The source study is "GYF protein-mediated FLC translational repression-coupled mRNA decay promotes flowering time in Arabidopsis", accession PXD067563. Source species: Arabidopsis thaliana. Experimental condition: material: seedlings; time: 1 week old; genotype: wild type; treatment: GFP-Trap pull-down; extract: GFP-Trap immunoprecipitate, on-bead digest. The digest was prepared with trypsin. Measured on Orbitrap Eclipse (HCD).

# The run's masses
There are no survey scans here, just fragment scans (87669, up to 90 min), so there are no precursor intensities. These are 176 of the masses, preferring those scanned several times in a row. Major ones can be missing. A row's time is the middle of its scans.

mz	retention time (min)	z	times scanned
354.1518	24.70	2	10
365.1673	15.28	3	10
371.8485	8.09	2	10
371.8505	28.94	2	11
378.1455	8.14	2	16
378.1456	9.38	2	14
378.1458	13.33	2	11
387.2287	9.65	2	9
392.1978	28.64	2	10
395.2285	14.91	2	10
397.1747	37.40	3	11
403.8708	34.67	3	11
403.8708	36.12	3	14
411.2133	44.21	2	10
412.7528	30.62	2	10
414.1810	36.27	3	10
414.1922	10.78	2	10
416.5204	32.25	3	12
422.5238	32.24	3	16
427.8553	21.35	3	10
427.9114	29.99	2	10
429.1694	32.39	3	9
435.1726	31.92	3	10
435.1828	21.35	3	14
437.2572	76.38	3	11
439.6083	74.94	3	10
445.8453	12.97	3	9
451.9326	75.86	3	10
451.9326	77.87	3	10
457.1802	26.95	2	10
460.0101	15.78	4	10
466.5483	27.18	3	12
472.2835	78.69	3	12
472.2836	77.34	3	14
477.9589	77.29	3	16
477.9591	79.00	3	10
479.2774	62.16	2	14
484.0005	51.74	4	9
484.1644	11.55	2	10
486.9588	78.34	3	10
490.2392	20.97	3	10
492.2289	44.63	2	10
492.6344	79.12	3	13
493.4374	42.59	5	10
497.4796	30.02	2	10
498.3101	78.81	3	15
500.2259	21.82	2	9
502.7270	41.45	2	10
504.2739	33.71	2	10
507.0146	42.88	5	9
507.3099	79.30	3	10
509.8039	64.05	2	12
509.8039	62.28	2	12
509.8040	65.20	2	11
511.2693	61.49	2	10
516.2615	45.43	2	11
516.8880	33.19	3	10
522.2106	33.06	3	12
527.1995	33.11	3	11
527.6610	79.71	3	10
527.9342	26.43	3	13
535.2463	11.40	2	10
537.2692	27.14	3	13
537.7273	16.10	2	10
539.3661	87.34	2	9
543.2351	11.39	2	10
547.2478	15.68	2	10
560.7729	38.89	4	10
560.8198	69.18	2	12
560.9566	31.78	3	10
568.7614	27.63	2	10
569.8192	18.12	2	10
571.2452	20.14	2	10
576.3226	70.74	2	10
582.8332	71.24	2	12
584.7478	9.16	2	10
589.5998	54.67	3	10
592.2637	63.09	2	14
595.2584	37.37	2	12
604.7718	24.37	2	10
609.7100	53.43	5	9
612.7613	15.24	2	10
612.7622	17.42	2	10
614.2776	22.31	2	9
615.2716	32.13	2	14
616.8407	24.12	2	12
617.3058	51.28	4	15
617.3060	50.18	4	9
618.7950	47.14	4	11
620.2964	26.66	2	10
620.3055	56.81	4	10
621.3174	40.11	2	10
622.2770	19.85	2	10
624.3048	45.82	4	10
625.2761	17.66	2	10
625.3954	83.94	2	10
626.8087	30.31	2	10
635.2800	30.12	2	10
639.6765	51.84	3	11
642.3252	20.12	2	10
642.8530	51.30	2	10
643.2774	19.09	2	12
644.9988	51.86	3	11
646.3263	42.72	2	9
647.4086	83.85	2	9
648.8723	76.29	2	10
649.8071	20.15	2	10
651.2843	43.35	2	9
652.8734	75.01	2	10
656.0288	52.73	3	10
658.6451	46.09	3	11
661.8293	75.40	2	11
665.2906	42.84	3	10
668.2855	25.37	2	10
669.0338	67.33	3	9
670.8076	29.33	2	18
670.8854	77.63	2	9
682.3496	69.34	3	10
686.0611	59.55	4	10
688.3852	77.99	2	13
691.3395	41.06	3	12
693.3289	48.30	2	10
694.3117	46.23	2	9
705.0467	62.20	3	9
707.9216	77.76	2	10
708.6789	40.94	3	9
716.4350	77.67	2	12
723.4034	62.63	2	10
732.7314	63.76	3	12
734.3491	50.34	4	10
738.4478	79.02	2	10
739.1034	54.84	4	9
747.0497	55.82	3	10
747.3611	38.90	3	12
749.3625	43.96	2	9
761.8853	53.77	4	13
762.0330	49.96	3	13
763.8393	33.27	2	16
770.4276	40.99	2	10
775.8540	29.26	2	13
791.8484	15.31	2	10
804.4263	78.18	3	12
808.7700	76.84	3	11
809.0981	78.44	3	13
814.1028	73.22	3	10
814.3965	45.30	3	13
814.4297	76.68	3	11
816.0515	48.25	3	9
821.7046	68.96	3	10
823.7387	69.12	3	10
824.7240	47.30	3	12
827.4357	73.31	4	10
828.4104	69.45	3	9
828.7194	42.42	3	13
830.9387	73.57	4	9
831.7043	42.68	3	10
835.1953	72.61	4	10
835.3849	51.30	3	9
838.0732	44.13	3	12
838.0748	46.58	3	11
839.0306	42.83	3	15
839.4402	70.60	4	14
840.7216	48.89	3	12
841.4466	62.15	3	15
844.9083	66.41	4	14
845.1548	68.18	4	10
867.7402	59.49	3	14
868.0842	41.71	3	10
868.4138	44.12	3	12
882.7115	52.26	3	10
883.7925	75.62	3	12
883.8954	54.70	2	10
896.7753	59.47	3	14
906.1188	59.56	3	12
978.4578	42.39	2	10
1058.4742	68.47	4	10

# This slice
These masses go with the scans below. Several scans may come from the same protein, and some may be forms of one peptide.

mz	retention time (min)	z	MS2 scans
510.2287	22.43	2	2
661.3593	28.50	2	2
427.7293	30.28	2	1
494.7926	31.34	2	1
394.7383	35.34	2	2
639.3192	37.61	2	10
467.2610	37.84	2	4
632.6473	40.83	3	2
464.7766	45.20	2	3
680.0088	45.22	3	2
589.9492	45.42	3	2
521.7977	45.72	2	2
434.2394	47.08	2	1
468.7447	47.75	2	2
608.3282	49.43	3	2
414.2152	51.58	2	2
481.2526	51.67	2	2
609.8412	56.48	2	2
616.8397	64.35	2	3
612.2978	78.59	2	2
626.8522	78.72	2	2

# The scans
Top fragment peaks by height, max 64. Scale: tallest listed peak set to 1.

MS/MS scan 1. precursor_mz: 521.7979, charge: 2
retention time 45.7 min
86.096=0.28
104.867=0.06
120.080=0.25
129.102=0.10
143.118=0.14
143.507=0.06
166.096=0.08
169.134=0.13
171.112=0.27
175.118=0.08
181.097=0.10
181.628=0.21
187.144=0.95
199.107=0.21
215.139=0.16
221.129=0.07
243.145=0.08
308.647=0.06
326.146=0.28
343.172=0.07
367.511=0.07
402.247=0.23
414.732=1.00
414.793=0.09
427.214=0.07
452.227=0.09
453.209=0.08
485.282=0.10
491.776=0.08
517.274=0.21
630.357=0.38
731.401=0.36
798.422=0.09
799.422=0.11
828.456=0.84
Identified fragments: 175.118 is y1, 402.247 is y4, 517.274 is y5, 630.357 is y6, 731.401 is y7, 828.456 is y8, 414.732 is y8²⁺, 215.139 is b2, 187.144 is a2, 143.118 is int(LG-CO), 171.112 is int(LG), 181.097 is int(PT-H2O), 199.107 is int(PT), 86.096 is L/I immonium
Possible peptides:
- TIPTIDLGGR, confident, 99%
Source protein: 1-aminocyclopropane-1-carboxylate oxidase homolog 2 (At1g06640, Q9C5K7) (or a close relative)

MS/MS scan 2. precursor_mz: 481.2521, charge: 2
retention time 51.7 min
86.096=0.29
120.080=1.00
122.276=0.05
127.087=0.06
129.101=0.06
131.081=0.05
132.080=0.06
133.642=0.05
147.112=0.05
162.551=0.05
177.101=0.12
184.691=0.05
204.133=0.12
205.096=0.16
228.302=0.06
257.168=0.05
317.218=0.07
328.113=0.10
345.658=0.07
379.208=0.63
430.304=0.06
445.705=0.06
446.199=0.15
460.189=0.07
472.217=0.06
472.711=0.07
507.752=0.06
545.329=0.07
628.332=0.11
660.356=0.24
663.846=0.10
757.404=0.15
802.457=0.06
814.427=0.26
Identified fragments: 147.112 is y1, 204.133 is y2, 317.218 is y3, 430.304 is y4, 545.329 is y5, 660.356 is y6, 757.404 is y7, 379.208 is y7²⁺, 814.427 is y8, 205.096 is b2, 129.101 is y1-H2O, 177.101 is a2, 328.113 is int(PDD), 86.096 is L/I immonium, 120.080 is F immonium
Possible peptides:
- FGPDDLLGK, confident, 99%
Source protein: Cytidine deaminase 1 (CDA1, O65896)

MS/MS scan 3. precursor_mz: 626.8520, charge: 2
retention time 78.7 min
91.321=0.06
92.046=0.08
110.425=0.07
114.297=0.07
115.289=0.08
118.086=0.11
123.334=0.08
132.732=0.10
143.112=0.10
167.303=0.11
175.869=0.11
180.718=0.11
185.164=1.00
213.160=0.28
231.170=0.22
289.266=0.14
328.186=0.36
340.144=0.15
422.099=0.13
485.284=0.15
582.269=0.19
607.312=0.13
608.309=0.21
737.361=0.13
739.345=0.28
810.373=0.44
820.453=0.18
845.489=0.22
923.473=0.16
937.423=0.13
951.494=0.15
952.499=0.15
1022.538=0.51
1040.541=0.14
Identified fragments: 118.086 is y1, 231.170 is y2, 1040.541 is y9, 213.160 is b2, 328.186 is b3, 820.453 is b7, 951.494 is b8, 1022.538 is b9, 185.164 is a2, 340.144 is int(HMA), 952.499 is b8 isotope
Possible peptides:
- VLDLIEHMALV, confident, 99%
Source protein: Glyceraldehyde-3-phosphate dehydrogenase GAPCP1, chloroplastic (GAPCP1, Q9SAJ6) (or a close relative)

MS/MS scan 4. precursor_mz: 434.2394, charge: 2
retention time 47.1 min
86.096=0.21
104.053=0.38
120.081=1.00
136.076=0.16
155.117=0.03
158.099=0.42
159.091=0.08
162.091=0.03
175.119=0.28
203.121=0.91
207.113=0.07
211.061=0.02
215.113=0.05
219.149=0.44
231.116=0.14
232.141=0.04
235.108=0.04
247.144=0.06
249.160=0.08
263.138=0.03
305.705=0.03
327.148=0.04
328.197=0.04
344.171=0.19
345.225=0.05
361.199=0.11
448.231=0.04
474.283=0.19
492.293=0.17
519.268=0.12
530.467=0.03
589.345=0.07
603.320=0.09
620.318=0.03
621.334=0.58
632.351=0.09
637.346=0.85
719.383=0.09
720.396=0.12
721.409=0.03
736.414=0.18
Identified fragments: 175.119 is y1, 232.141 is y2, 345.225 is y3, 492.293 is y4, 621.334 is y5, 720.396 is y6, 247.144 is b2, 215.113 is y2-NH3, 328.197 is y3-NH3, 474.283 is y4-H2O, 603.320 is y5-H2O, 219.149 is a2, 86.096 is L/I immonium, 120.081 is F immonium
Possible peptides:
- FVEFLGR, confident, 99%
Source protein: Importin subunit alpha-4 (IMPA4, O80480)

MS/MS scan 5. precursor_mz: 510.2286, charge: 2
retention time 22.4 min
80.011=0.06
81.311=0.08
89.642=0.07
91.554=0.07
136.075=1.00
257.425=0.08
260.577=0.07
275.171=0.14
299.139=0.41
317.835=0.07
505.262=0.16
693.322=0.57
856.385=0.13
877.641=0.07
Identified fragments: 275.171 is y3, 505.262 is y5, 693.322 is y7, 856.385 is y8, 299.139 is a2, 136.075 is Y immonium
Possible peptides:
- YYGMTEAGK, confident, 99%
Source protein: Probable cinnamyl alcohol dehydrogenase 9 (CAD9, P42734)

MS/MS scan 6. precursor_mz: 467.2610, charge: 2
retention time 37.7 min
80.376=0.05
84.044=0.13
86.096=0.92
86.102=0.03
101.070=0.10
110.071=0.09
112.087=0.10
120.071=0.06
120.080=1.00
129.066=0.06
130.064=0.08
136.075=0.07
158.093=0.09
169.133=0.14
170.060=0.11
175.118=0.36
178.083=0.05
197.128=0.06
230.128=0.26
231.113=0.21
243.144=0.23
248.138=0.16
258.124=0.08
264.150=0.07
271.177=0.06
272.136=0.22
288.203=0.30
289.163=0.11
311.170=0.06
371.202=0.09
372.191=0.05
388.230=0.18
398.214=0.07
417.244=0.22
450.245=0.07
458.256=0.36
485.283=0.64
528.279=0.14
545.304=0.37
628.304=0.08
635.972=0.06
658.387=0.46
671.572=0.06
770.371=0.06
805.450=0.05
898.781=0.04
Identified fragments: 175.118 is y1, 288.203 is y2, 417.244 is y3, 545.304 is y4, 658.387 is y5, 805.450 is y6, 158.093 is y1-NH3, 271.177 is y2-NH3, 528.279 is y4-NH3, 264.150 is y4-H2O²⁺, 258.124 is b2-H2O, 372.191 is b3-NH3, 628.304 is b5-H2O, 101.070 is a1, 248.138 is a2, 458.256 is precursor-H2O²⁺, 84.044 is E-H2O immonium, 86.096 is L/I immonium, 112.087 is R-NH3 immonium, 120.080 is F immonium
Possible peptides:
- QFLQEIR, confident, 99%
Source protein: Cytidine deaminase 1 (CDA1, O65896)

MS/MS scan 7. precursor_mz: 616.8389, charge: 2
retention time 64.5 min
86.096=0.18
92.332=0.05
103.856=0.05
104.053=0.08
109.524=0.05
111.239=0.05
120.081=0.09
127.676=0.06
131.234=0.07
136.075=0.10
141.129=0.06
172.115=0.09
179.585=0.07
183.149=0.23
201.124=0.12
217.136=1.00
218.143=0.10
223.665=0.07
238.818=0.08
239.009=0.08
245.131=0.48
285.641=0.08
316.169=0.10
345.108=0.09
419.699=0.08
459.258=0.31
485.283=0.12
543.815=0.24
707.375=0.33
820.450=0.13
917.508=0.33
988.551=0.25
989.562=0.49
Identified fragments: 707.375 is y6, 820.450 is y7, 917.508 is y8, 459.258 is y8²⁺, 988.551 is y9, 245.131 is b2, 316.169 is b3, 201.124 is y2-NH3, 217.136 is a2, 86.096 is L/I immonium, 104.053 is M immonium, 120.081 is F immonium
Possible peptides:
- MIAPIFNDLAK, probable, 90%
Source protein: Thioredoxin H4 (TRX4, Q39239)

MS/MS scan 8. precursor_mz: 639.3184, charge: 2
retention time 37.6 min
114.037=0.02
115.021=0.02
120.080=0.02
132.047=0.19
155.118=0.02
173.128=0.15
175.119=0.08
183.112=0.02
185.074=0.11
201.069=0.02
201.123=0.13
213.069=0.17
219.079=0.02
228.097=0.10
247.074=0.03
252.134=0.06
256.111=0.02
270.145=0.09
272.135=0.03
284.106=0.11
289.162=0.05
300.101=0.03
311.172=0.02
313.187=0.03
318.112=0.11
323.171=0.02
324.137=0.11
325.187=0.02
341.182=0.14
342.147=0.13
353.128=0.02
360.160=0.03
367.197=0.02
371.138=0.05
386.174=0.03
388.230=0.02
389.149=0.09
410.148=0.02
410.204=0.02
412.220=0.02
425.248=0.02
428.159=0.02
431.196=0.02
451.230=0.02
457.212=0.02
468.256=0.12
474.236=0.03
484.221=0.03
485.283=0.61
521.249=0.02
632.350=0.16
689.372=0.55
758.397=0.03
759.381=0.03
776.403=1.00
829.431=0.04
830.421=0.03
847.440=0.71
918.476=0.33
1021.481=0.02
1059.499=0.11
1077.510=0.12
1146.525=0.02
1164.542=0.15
Identified fragments: 175.119 is y1, 776.403 is y6, 847.440 is y7, 318.112 is b3, 431.196 is b4, 758.397 is y6-H2O, 759.381 is y6-NH3, 829.431 is y7-H2O, 213.069 is b2-H2O, 300.101 is b3-H2O, 484.221 is b5-H2O, 313.187 is int(ALQ)
Possible peptides:
- [Acetyl]-MGSIALQSWSR, confident, 99%
Source protein: CAAX amino terminal protease family protein (At3g26085, A8MRZ2)

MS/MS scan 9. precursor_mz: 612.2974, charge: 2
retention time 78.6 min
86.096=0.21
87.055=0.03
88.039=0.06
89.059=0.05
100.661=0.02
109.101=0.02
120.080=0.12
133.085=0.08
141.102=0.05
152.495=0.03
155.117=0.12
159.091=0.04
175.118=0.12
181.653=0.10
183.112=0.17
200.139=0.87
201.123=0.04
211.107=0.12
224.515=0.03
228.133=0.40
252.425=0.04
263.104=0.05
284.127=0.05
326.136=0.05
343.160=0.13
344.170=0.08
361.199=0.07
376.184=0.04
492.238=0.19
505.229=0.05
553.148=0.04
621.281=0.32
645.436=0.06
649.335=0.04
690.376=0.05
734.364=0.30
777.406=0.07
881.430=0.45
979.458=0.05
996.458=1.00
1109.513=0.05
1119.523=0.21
Identified fragments: 175.118 is y1, 361.199 is y2, 492.238 is y3, 621.281 is y4, 734.364 is y5, 881.430 is y6, 996.458 is y7, 228.133 is b2, 343.160 is b3, 344.170 is y2-NH3, 211.107 is b2-NH3, 326.136 is b3-NH3, 87.055 is a1, 200.139 is a2, 263.104 is int(DF), 376.184 is int(LDF), 505.229 is int(DFLE), 86.096 is L/I immonium, 88.039 is D immonium, 120.080 is F immonium, 159.091 is W immonium
Possible peptides:
- NLDFLEMWR, confident, 99%
Source protein: UDP-arabinopyranose mutase 2 (RGP2, Q9LFW1) (or a close relative)

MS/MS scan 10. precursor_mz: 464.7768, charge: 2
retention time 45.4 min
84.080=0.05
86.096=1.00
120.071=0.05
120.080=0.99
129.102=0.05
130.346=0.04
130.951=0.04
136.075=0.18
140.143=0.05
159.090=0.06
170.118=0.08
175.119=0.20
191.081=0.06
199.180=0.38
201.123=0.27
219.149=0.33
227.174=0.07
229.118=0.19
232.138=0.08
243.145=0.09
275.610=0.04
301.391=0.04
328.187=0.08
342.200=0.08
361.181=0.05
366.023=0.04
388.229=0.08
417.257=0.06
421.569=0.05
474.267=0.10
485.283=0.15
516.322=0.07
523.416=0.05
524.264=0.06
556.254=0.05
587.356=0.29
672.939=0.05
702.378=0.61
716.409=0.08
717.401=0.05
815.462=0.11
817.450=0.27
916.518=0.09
Identified fragments: 175.119 is y1, 232.138 is y2, 361.181 is y3, 474.267 is y4, 587.356 is y5, 702.378 is y6, 815.462 is y7, 227.174 is b2, 342.200 is b3, 199.180 is a2, 201.123 is int(ID-CO), 229.118 is int(ID), 86.096 is L/I immonium
Possible peptides:
- IIDLIEGR, confident, 99%
Source protein: DEAD-box ATP-dependent RNA helicase 3, chloroplastic (RH3, Q8L7S8)
Probably mixed in: FVDLVTEAVNKR [z=3] - 417.257 is y3, 516.322 is y4, 716.409 is y6, 817.450 is y7, 916.518 is y8

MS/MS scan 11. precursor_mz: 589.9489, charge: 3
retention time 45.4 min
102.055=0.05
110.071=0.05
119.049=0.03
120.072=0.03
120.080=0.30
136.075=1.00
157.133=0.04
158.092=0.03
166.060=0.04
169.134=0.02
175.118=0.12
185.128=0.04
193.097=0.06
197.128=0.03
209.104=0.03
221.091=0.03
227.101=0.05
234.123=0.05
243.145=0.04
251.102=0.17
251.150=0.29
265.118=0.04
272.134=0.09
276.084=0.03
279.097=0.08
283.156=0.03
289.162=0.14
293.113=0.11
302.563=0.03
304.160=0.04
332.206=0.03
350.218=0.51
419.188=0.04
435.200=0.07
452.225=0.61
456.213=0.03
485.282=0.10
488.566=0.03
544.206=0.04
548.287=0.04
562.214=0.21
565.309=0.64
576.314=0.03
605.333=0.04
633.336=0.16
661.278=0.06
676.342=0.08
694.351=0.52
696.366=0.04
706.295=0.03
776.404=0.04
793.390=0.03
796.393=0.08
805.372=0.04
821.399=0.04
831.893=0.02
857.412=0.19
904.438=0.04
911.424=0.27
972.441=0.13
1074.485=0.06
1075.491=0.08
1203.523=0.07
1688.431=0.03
Identified fragments: 175.118 is y1, 289.162 is y2, 452.225 is y3, 565.309 is y4, 283.156 is y4²⁺, 694.351 is y5, 857.412 is y6, 972.441 is y7, 251.150 is b2, 350.218 is b3, 576.314 is b5, 633.336 is b6, 796.393 is b7, 911.424 is b8, 456.213 is b8²⁺, 1074.485 is b9, 1203.523 is b10, 158.092 is y1-NH3, 272.134 is y2-NH3, 435.200 is y3-NH3, 548.287 is y4-NH3, 676.342 is y5-H2O, 332.206 is b3-H2O, 169.134 is int(VP-CO), 193.097 is int(GY-CO), 197.128 is int(VP), 221.091 is int(GY), 227.101 is int(PE), 251.102 is int(YD-CO), 265.118 is int(YE-CO), 279.097 is int(YD), 293.113 is int(YE), 562.214 is int(PEGYD), 102.055 is E immonium, 110.071 is H immonium, 136.075 is Y immonium
Possible peptides:
- IHVPEGYDYELYNR, confident, 99%
Source protein: UDP-arabinopyranose mutase 2 (RGP2, Q9LFW1)
Probably mixed in: LATTLDHIVVATDDER [z=3] - 185.128 is b2, 304.160 is y2, 419.188 is y3, 706.295 is y6, 805.372 is y7, 904.438 is y8

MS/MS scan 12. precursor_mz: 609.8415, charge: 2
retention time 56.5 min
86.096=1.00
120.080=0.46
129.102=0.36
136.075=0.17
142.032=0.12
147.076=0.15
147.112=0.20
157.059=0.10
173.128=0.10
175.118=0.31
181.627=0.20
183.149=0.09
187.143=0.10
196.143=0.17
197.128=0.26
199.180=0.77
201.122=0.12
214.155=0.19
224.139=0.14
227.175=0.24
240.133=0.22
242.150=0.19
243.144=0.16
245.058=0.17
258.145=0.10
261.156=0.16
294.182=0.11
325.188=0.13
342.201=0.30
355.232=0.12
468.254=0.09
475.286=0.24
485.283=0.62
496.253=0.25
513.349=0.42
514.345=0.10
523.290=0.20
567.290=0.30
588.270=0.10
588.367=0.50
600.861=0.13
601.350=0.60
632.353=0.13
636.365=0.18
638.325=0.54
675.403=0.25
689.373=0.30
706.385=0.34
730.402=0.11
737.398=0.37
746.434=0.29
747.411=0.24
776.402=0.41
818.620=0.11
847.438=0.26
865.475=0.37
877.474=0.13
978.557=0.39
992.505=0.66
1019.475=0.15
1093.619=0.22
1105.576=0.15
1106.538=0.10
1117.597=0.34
Identified fragments: 147.112 is y1, 261.156 is y2, 475.286 is y4, 588.367 is y5, 675.403 is y6, 746.434 is y7, 877.474 is y8, 992.505 is y9, 1105.576 is y10, 227.175 is b2, 342.201 is b3, 129.102 is y1-H2O, 243.144 is y2-H2O, 199.180 is a2, 86.096 is L/I immonium
Possible peptides:
- ILDMASITLNK, confident, 99%
Source protein: Serine hydroxymethyltransferase 3, chloroplastic (SHM3, Q94JQ3)
Probably mixed in: GTVLDVKPSPVVAAFSSR [z=3] - 175.118 is y1, 258.145 is b3, 638.325 is y6, 1093.619 is b11, 1117.597 is y11

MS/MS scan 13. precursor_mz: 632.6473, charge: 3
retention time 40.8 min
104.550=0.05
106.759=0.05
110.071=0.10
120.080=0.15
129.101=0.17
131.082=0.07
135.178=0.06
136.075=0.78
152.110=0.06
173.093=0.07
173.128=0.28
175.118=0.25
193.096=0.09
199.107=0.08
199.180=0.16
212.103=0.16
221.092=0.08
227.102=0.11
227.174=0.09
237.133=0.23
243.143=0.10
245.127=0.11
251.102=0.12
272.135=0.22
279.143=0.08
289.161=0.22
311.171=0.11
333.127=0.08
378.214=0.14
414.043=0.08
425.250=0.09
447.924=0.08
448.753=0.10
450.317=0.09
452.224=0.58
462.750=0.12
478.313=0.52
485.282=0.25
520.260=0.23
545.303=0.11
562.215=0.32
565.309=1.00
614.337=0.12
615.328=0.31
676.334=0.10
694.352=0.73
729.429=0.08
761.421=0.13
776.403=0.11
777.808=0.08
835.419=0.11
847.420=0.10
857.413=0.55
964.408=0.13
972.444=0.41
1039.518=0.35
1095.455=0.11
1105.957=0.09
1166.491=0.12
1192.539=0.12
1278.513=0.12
Against scan 11, this peptide measures about 128.10 Da heavier. The peaks in common include scan 11's y1, y2, y3, y4, y5, y6 and y7. Moved by the same mass, divided by the ion's charge: scan 11's b3 to 478.313 (b4 here), b6 to 761.421 (b7 here), b8 to 1039.518 (b9 here), b8²⁺ to 520.260 (b9²⁺ here).
Identified fragments: 175.118 is y1, 289.161 is y2, 452.224 is y3, 565.309 is y4, 694.352 is y5, 857.413 is y6, 972.444 is y7, 1192.539 is y9, 478.313 is b4, 761.421 is b7, 462.750 is b8²⁺, 1039.518 is b9, 520.260 is b9²⁺, 272.135 is y2-NH3, 676.334 is y5-H2O, 450.317 is a4, 193.096 is int(GY-CO), 199.107 is int(PE-CO), 221.092 is int(GY), 227.102 is int(PE), 237.133 is int(HV), 562.215 is int(PEGYD), 110.071 is H immonium, 136.075 is Y immonium
Possible peptides:
- KIHVPEGYDYELYNR, confident, 99%
Source protein: UDP-arabinopyranose mutase 2 (RGP2, Q9LFW1)

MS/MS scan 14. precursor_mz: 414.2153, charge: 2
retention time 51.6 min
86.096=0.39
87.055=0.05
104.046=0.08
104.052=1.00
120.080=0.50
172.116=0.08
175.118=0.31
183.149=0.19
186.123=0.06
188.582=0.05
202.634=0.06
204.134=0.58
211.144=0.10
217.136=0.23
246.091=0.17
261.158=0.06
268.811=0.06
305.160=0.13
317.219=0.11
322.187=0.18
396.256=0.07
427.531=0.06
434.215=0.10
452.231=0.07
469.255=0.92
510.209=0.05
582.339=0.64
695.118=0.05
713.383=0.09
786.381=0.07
Identified fragments: 175.118 is y1, 322.187 is y2, 469.255 is y3, 582.339 is y4, 713.383 is y5, 246.091 is b3, 305.160 is y2-NH3, 452.231 is y3-NH3, 87.055 is a2, 261.158 is int(IF), 86.096 is L/I immonium, 104.052 is M immonium, 120.080 is F immonium
Possible peptides:
- GGMIFFR, confident, 99%
Source protein: Serine hydroxymethyltransferase 3, chloroplastic (SHM3, Q94JQ3)

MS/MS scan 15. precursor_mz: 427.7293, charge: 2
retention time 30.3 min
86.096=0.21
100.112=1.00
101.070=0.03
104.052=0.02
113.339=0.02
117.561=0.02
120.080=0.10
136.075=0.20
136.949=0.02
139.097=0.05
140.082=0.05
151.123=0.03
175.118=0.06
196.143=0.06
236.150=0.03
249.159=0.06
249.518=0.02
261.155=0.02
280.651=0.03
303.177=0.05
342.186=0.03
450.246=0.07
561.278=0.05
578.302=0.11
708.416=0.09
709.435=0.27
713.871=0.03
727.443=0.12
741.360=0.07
Identified fragments: 175.118 is y1, 303.177 is y3, 450.246 is y4, 578.302 is y5, 741.360 is y6, 561.278 is y5-NH3, 249.159 is a2, 86.096 is L/I immonium, 101.070 is Q immonium, 120.080 is F immonium, 136.075 is Y immonium
Possible peptides:
- LYQFGAR, confident, 99%
Source protein: hypothetical protein (AT9943_LOCUS2847, A0A7G2DZ50)

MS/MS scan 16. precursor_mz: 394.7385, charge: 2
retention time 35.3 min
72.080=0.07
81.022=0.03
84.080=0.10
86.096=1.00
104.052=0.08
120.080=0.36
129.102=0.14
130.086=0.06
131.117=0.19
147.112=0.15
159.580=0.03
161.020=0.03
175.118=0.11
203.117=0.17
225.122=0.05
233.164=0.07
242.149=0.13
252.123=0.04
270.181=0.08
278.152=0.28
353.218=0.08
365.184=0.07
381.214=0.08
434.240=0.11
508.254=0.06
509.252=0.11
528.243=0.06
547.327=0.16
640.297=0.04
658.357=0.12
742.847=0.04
Identified fragments: 147.112 is y1, 278.152 is y2, 434.240 is y4, 547.327 is y5, 242.149 is b2, 129.102 is y1-H2O, 130.086 is y1-NH3, 658.357 is y6-NH3, 225.122 is b2-NH3, 270.181 is int(IGV), 72.080 is V immonium, 84.080 is K-NH3 immonium, 86.096 is L/I immonium, 104.052 is M immonium
Possible peptides:
- LQIGVMK, probable, 95%
Source protein: UDP-glycosyltransferase 76B1 (UGT76B1, Q9C768)

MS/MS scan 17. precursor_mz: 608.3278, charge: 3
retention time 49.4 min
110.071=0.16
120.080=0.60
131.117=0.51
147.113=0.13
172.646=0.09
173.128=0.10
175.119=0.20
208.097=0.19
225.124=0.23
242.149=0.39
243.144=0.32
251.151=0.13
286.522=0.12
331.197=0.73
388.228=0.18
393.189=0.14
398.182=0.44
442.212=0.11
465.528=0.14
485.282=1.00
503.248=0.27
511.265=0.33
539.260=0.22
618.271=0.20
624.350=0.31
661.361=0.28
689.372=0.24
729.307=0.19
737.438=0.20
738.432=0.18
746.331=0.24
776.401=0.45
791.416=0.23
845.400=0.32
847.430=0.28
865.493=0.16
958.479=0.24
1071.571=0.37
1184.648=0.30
Identified fragments: 147.113 is y1, 331.197 is y3, 503.248 is y5, 618.271 is y6, 746.331 is y7, 845.400 is y8, 958.479 is y9, 1071.571 is y10, 1184.648 is y11, 661.361 is y12²⁺, 791.416 is y14²⁺, 242.149 is b2, 865.493 is b7, 689.372 is b12²⁺, 729.307 is y7-NH3, 225.124 is b2-NH3, 251.151 is int(HL), 398.182 is int(PYH), 511.265 is int(PYHL), 624.350 is int(PYHLI), 737.438 is int(PYHLII), 110.071 is H immonium
Possible peptides:
- LQPYHLIIVQDGDPSK, confident, 99%
Source protein: UDP-arabinopyranose mutase 2 (RGP2, Q9LFW1) (or a close relative)

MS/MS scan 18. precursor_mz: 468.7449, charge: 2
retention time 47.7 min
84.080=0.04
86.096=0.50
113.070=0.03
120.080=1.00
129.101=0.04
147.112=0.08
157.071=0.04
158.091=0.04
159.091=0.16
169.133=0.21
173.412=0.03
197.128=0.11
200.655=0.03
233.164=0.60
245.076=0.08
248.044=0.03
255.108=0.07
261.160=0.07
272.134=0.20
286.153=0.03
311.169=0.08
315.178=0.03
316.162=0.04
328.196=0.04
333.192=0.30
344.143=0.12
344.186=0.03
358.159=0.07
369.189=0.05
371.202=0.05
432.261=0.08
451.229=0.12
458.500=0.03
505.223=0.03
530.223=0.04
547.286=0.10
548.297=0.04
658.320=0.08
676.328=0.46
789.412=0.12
Identified fragments: 147.112 is y1, 333.192 is y2, 432.261 is y3, 547.286 is y4, 676.328 is y5, 789.412 is y6, 261.160 is b2, 505.223 is b4, 129.101 is y1-H2O, 315.178 is y2-H2O, 316.162 is y2-NH3, 658.320 is y5-H2O, 233.164 is a2, 245.076 is int(ED), 286.153 is int(VW), 344.143 is int(EDV), 358.159 is int(IED), 530.223 is int(EDVW), 84.080 is K-NH3 immonium, 86.096 is L/I immonium, 120.080 is F immonium, 159.091 is W immonium
Possible peptides:
- FIEDVWK, confident, 99%
Source protein: UDP-glycosyltransferase 74D1 (UGT74D1, Q9SKC5) (or a close relative)

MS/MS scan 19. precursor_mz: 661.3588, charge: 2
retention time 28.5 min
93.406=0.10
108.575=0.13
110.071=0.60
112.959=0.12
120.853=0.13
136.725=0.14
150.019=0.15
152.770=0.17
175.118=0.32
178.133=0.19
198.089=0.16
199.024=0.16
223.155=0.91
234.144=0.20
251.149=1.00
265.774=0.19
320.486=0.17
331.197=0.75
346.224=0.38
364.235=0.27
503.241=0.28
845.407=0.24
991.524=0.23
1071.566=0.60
Relative to scan 17, the neutral mass is about 501.26 Da lighter. The peaks in common include that scan's y3, y5, y8 and y10. Shifted by that mass: scan 17's b7 to 364.235 (b3 here).
Identified fragments: 234.144 is y2, 331.197 is y3, 503.241 is y5, 845.407 is y8, 1071.566 is y10, 251.149 is b2, 364.235 is b3, 991.524 is b9, 346.224 is b3-H2O, 223.155 is a2, 110.071 is H immonium
Possible peptides:
- HLIIVQDGDPSK, confident, 99%
Source protein: UDP-arabinopyranose mutase 2 (RGP2, Q9LFW1) (or a close relative)

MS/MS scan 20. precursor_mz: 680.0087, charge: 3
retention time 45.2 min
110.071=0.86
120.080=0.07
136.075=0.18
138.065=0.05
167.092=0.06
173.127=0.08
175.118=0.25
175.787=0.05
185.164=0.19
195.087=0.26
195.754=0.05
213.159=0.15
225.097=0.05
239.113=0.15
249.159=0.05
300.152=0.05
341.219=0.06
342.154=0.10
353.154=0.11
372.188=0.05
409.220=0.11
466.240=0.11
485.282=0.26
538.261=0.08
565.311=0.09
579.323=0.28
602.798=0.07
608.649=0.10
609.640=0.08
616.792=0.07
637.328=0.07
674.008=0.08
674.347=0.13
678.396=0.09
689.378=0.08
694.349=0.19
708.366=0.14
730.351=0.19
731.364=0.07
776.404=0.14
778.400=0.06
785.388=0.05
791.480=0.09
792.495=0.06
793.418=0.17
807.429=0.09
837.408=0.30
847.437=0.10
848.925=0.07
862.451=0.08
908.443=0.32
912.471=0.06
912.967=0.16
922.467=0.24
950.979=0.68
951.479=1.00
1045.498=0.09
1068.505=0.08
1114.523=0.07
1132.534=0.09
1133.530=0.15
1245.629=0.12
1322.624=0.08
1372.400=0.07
Identified fragments: 175.118 is y1, 466.240 is y3, 579.323 is y4, 694.349 is y5, 807.429 is y6, 848.925 is y14²⁺, 922.467 is y15²⁺, 950.979 is y16²⁺, 195.087 is b2, 342.154 is b3, 1068.505 is b10, 730.351 is b13²⁺, 167.092 is a2, 674.008 is precursor-H2O³⁺, 110.071 is H immonium, 120.080 is F immonium, 136.075 is Y immonium, 674.347 is precursor-H2O³⁺ isotope, 951.479 is y16²⁺ isotope
Possible peptides:
- HGFIRPESSGYLDLYQR, confident, 99%
Source protein: Nudix hydrolase 20, chloroplastic (NUDT20, Q8VXZ0)

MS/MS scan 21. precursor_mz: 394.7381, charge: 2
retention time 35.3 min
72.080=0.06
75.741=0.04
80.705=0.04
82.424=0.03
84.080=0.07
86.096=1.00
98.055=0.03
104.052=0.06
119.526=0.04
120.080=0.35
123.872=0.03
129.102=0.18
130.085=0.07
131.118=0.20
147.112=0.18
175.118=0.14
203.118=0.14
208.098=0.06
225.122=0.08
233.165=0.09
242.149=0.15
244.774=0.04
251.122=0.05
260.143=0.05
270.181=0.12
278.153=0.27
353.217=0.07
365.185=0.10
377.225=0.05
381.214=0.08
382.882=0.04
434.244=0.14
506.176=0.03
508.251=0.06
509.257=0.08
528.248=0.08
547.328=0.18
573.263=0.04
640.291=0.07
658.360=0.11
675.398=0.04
Same precursor as scan 16 and at about the same time. The peaks in common include that scan's b2, y1, y2, y4 and y5.
Identified fragments: 147.112 is y1, 278.153 is y2, 377.225 is y3, 434.244 is y4, 547.328 is y5, 675.398 is y6, 242.149 is b2, 129.102 is y1-H2O, 130.085 is y1-NH3, 260.143 is y2-H2O, 658.360 is y6-NH3, 225.122 is b2-NH3, 270.181 is int(IGV), 72.080 is V immonium, 84.080 is K-NH3 immonium, 86.096 is L/I immonium, 104.052 is M immonium
Possible peptides:
- LQIGVMK, confident, 99%
Source protein: UDP-glycosyltransferase 76B1 (UGT76B1, Q9C768)

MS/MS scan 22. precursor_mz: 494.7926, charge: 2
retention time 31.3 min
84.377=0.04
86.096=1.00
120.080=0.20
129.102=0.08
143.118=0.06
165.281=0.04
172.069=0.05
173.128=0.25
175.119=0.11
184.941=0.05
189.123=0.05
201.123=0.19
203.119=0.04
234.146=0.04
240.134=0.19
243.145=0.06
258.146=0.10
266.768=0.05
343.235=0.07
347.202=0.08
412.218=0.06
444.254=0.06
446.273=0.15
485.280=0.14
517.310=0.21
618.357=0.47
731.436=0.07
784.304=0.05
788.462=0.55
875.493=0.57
Identified fragments: 175.119 is y1, 347.202 is y3, 446.273 is y4, 517.310 is y5, 618.357 is y6, 731.436 is y7, 788.462 is y8, 875.493 is y9, 201.123 is b2, 258.146 is b3, 240.134 is b3-H2O, 173.128 is a2, 86.096 is L/I immonium
Possible peptides:
- ISGLTAVATR, confident, 99%
Source protein: Protein argonaute 1 (AGO1, O04379)

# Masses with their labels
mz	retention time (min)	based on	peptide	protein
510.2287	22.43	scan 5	YYGMTEAGK	CAD9
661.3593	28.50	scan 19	HLIIVQDGDPSK	RGP2 (or a close relative)
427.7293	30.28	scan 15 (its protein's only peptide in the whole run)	LYQFGAR	hypothetical protein (A0A7G2DZ50) (rests on one peptide)
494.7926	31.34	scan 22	ISGLTAVATR	AGO1
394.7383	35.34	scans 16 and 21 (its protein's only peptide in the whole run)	LQIGVMK	UGT76B1 (rests on one peptide)
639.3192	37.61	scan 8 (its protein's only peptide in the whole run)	[Acetyl]-MGSIALQSWSR	CAAX amino terminal protease family protein (A8MRZ2) (rests on one peptide)
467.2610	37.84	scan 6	QFLQEIR	CDA1
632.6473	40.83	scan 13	KIHVPEGYDYELYNR	RGP2
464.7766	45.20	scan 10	IIDLIEGR	RH3
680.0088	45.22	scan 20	HGFIRPESSGYLDLYQR	NUDT20
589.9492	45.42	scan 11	IHVPEGYDYELYNR	RGP2
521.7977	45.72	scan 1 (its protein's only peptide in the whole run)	TIPTIDLGGR	At1g06640 (or a close relative) (rests on one peptide)
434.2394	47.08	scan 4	FVEFLGR	IMPA4
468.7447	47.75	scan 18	FIEDVWK	UGT74D1 (or a close relative)
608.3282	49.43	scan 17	LQPYHLIIVQDGDPSK	RGP2 (or a close relative)
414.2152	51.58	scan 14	GGMIFFR	SHM3
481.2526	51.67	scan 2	FGPDDLLGK	CDA1
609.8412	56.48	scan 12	ILDMASITLNK	SHM3
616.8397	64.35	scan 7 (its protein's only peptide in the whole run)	MIAPIFNDLAK	TRX4 (rests on one peptide)
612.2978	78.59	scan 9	NLDFLEMWR	RGP2 (or a close relative)
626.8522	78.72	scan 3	VLDLIEHMALV	GAPCP1 (or a close relative)

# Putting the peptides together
- Scans 2 and 6: 2 peptides of Cytidine deaminase 1 (CDA1, O65896). These scans cover residues 109-115 and 153-161 of its 301 residues.
- Scans 9, 11, 13, 17 and 19: 5 peptides of UDP-arabinopyranose mutase 2 (RGP2, Q9LFW1). These scans cover residues 31-39 and 42-72 of its 360 residues. 3 of the peptides could also come from a close relative.
- Scans 12 and 14: 2 peptides of Serine hydroxymethyltransferase 3, chloroplastic (SHM3, Q94JQ3). These scans cover residues 321-327 and 424-434 of its 529 residues.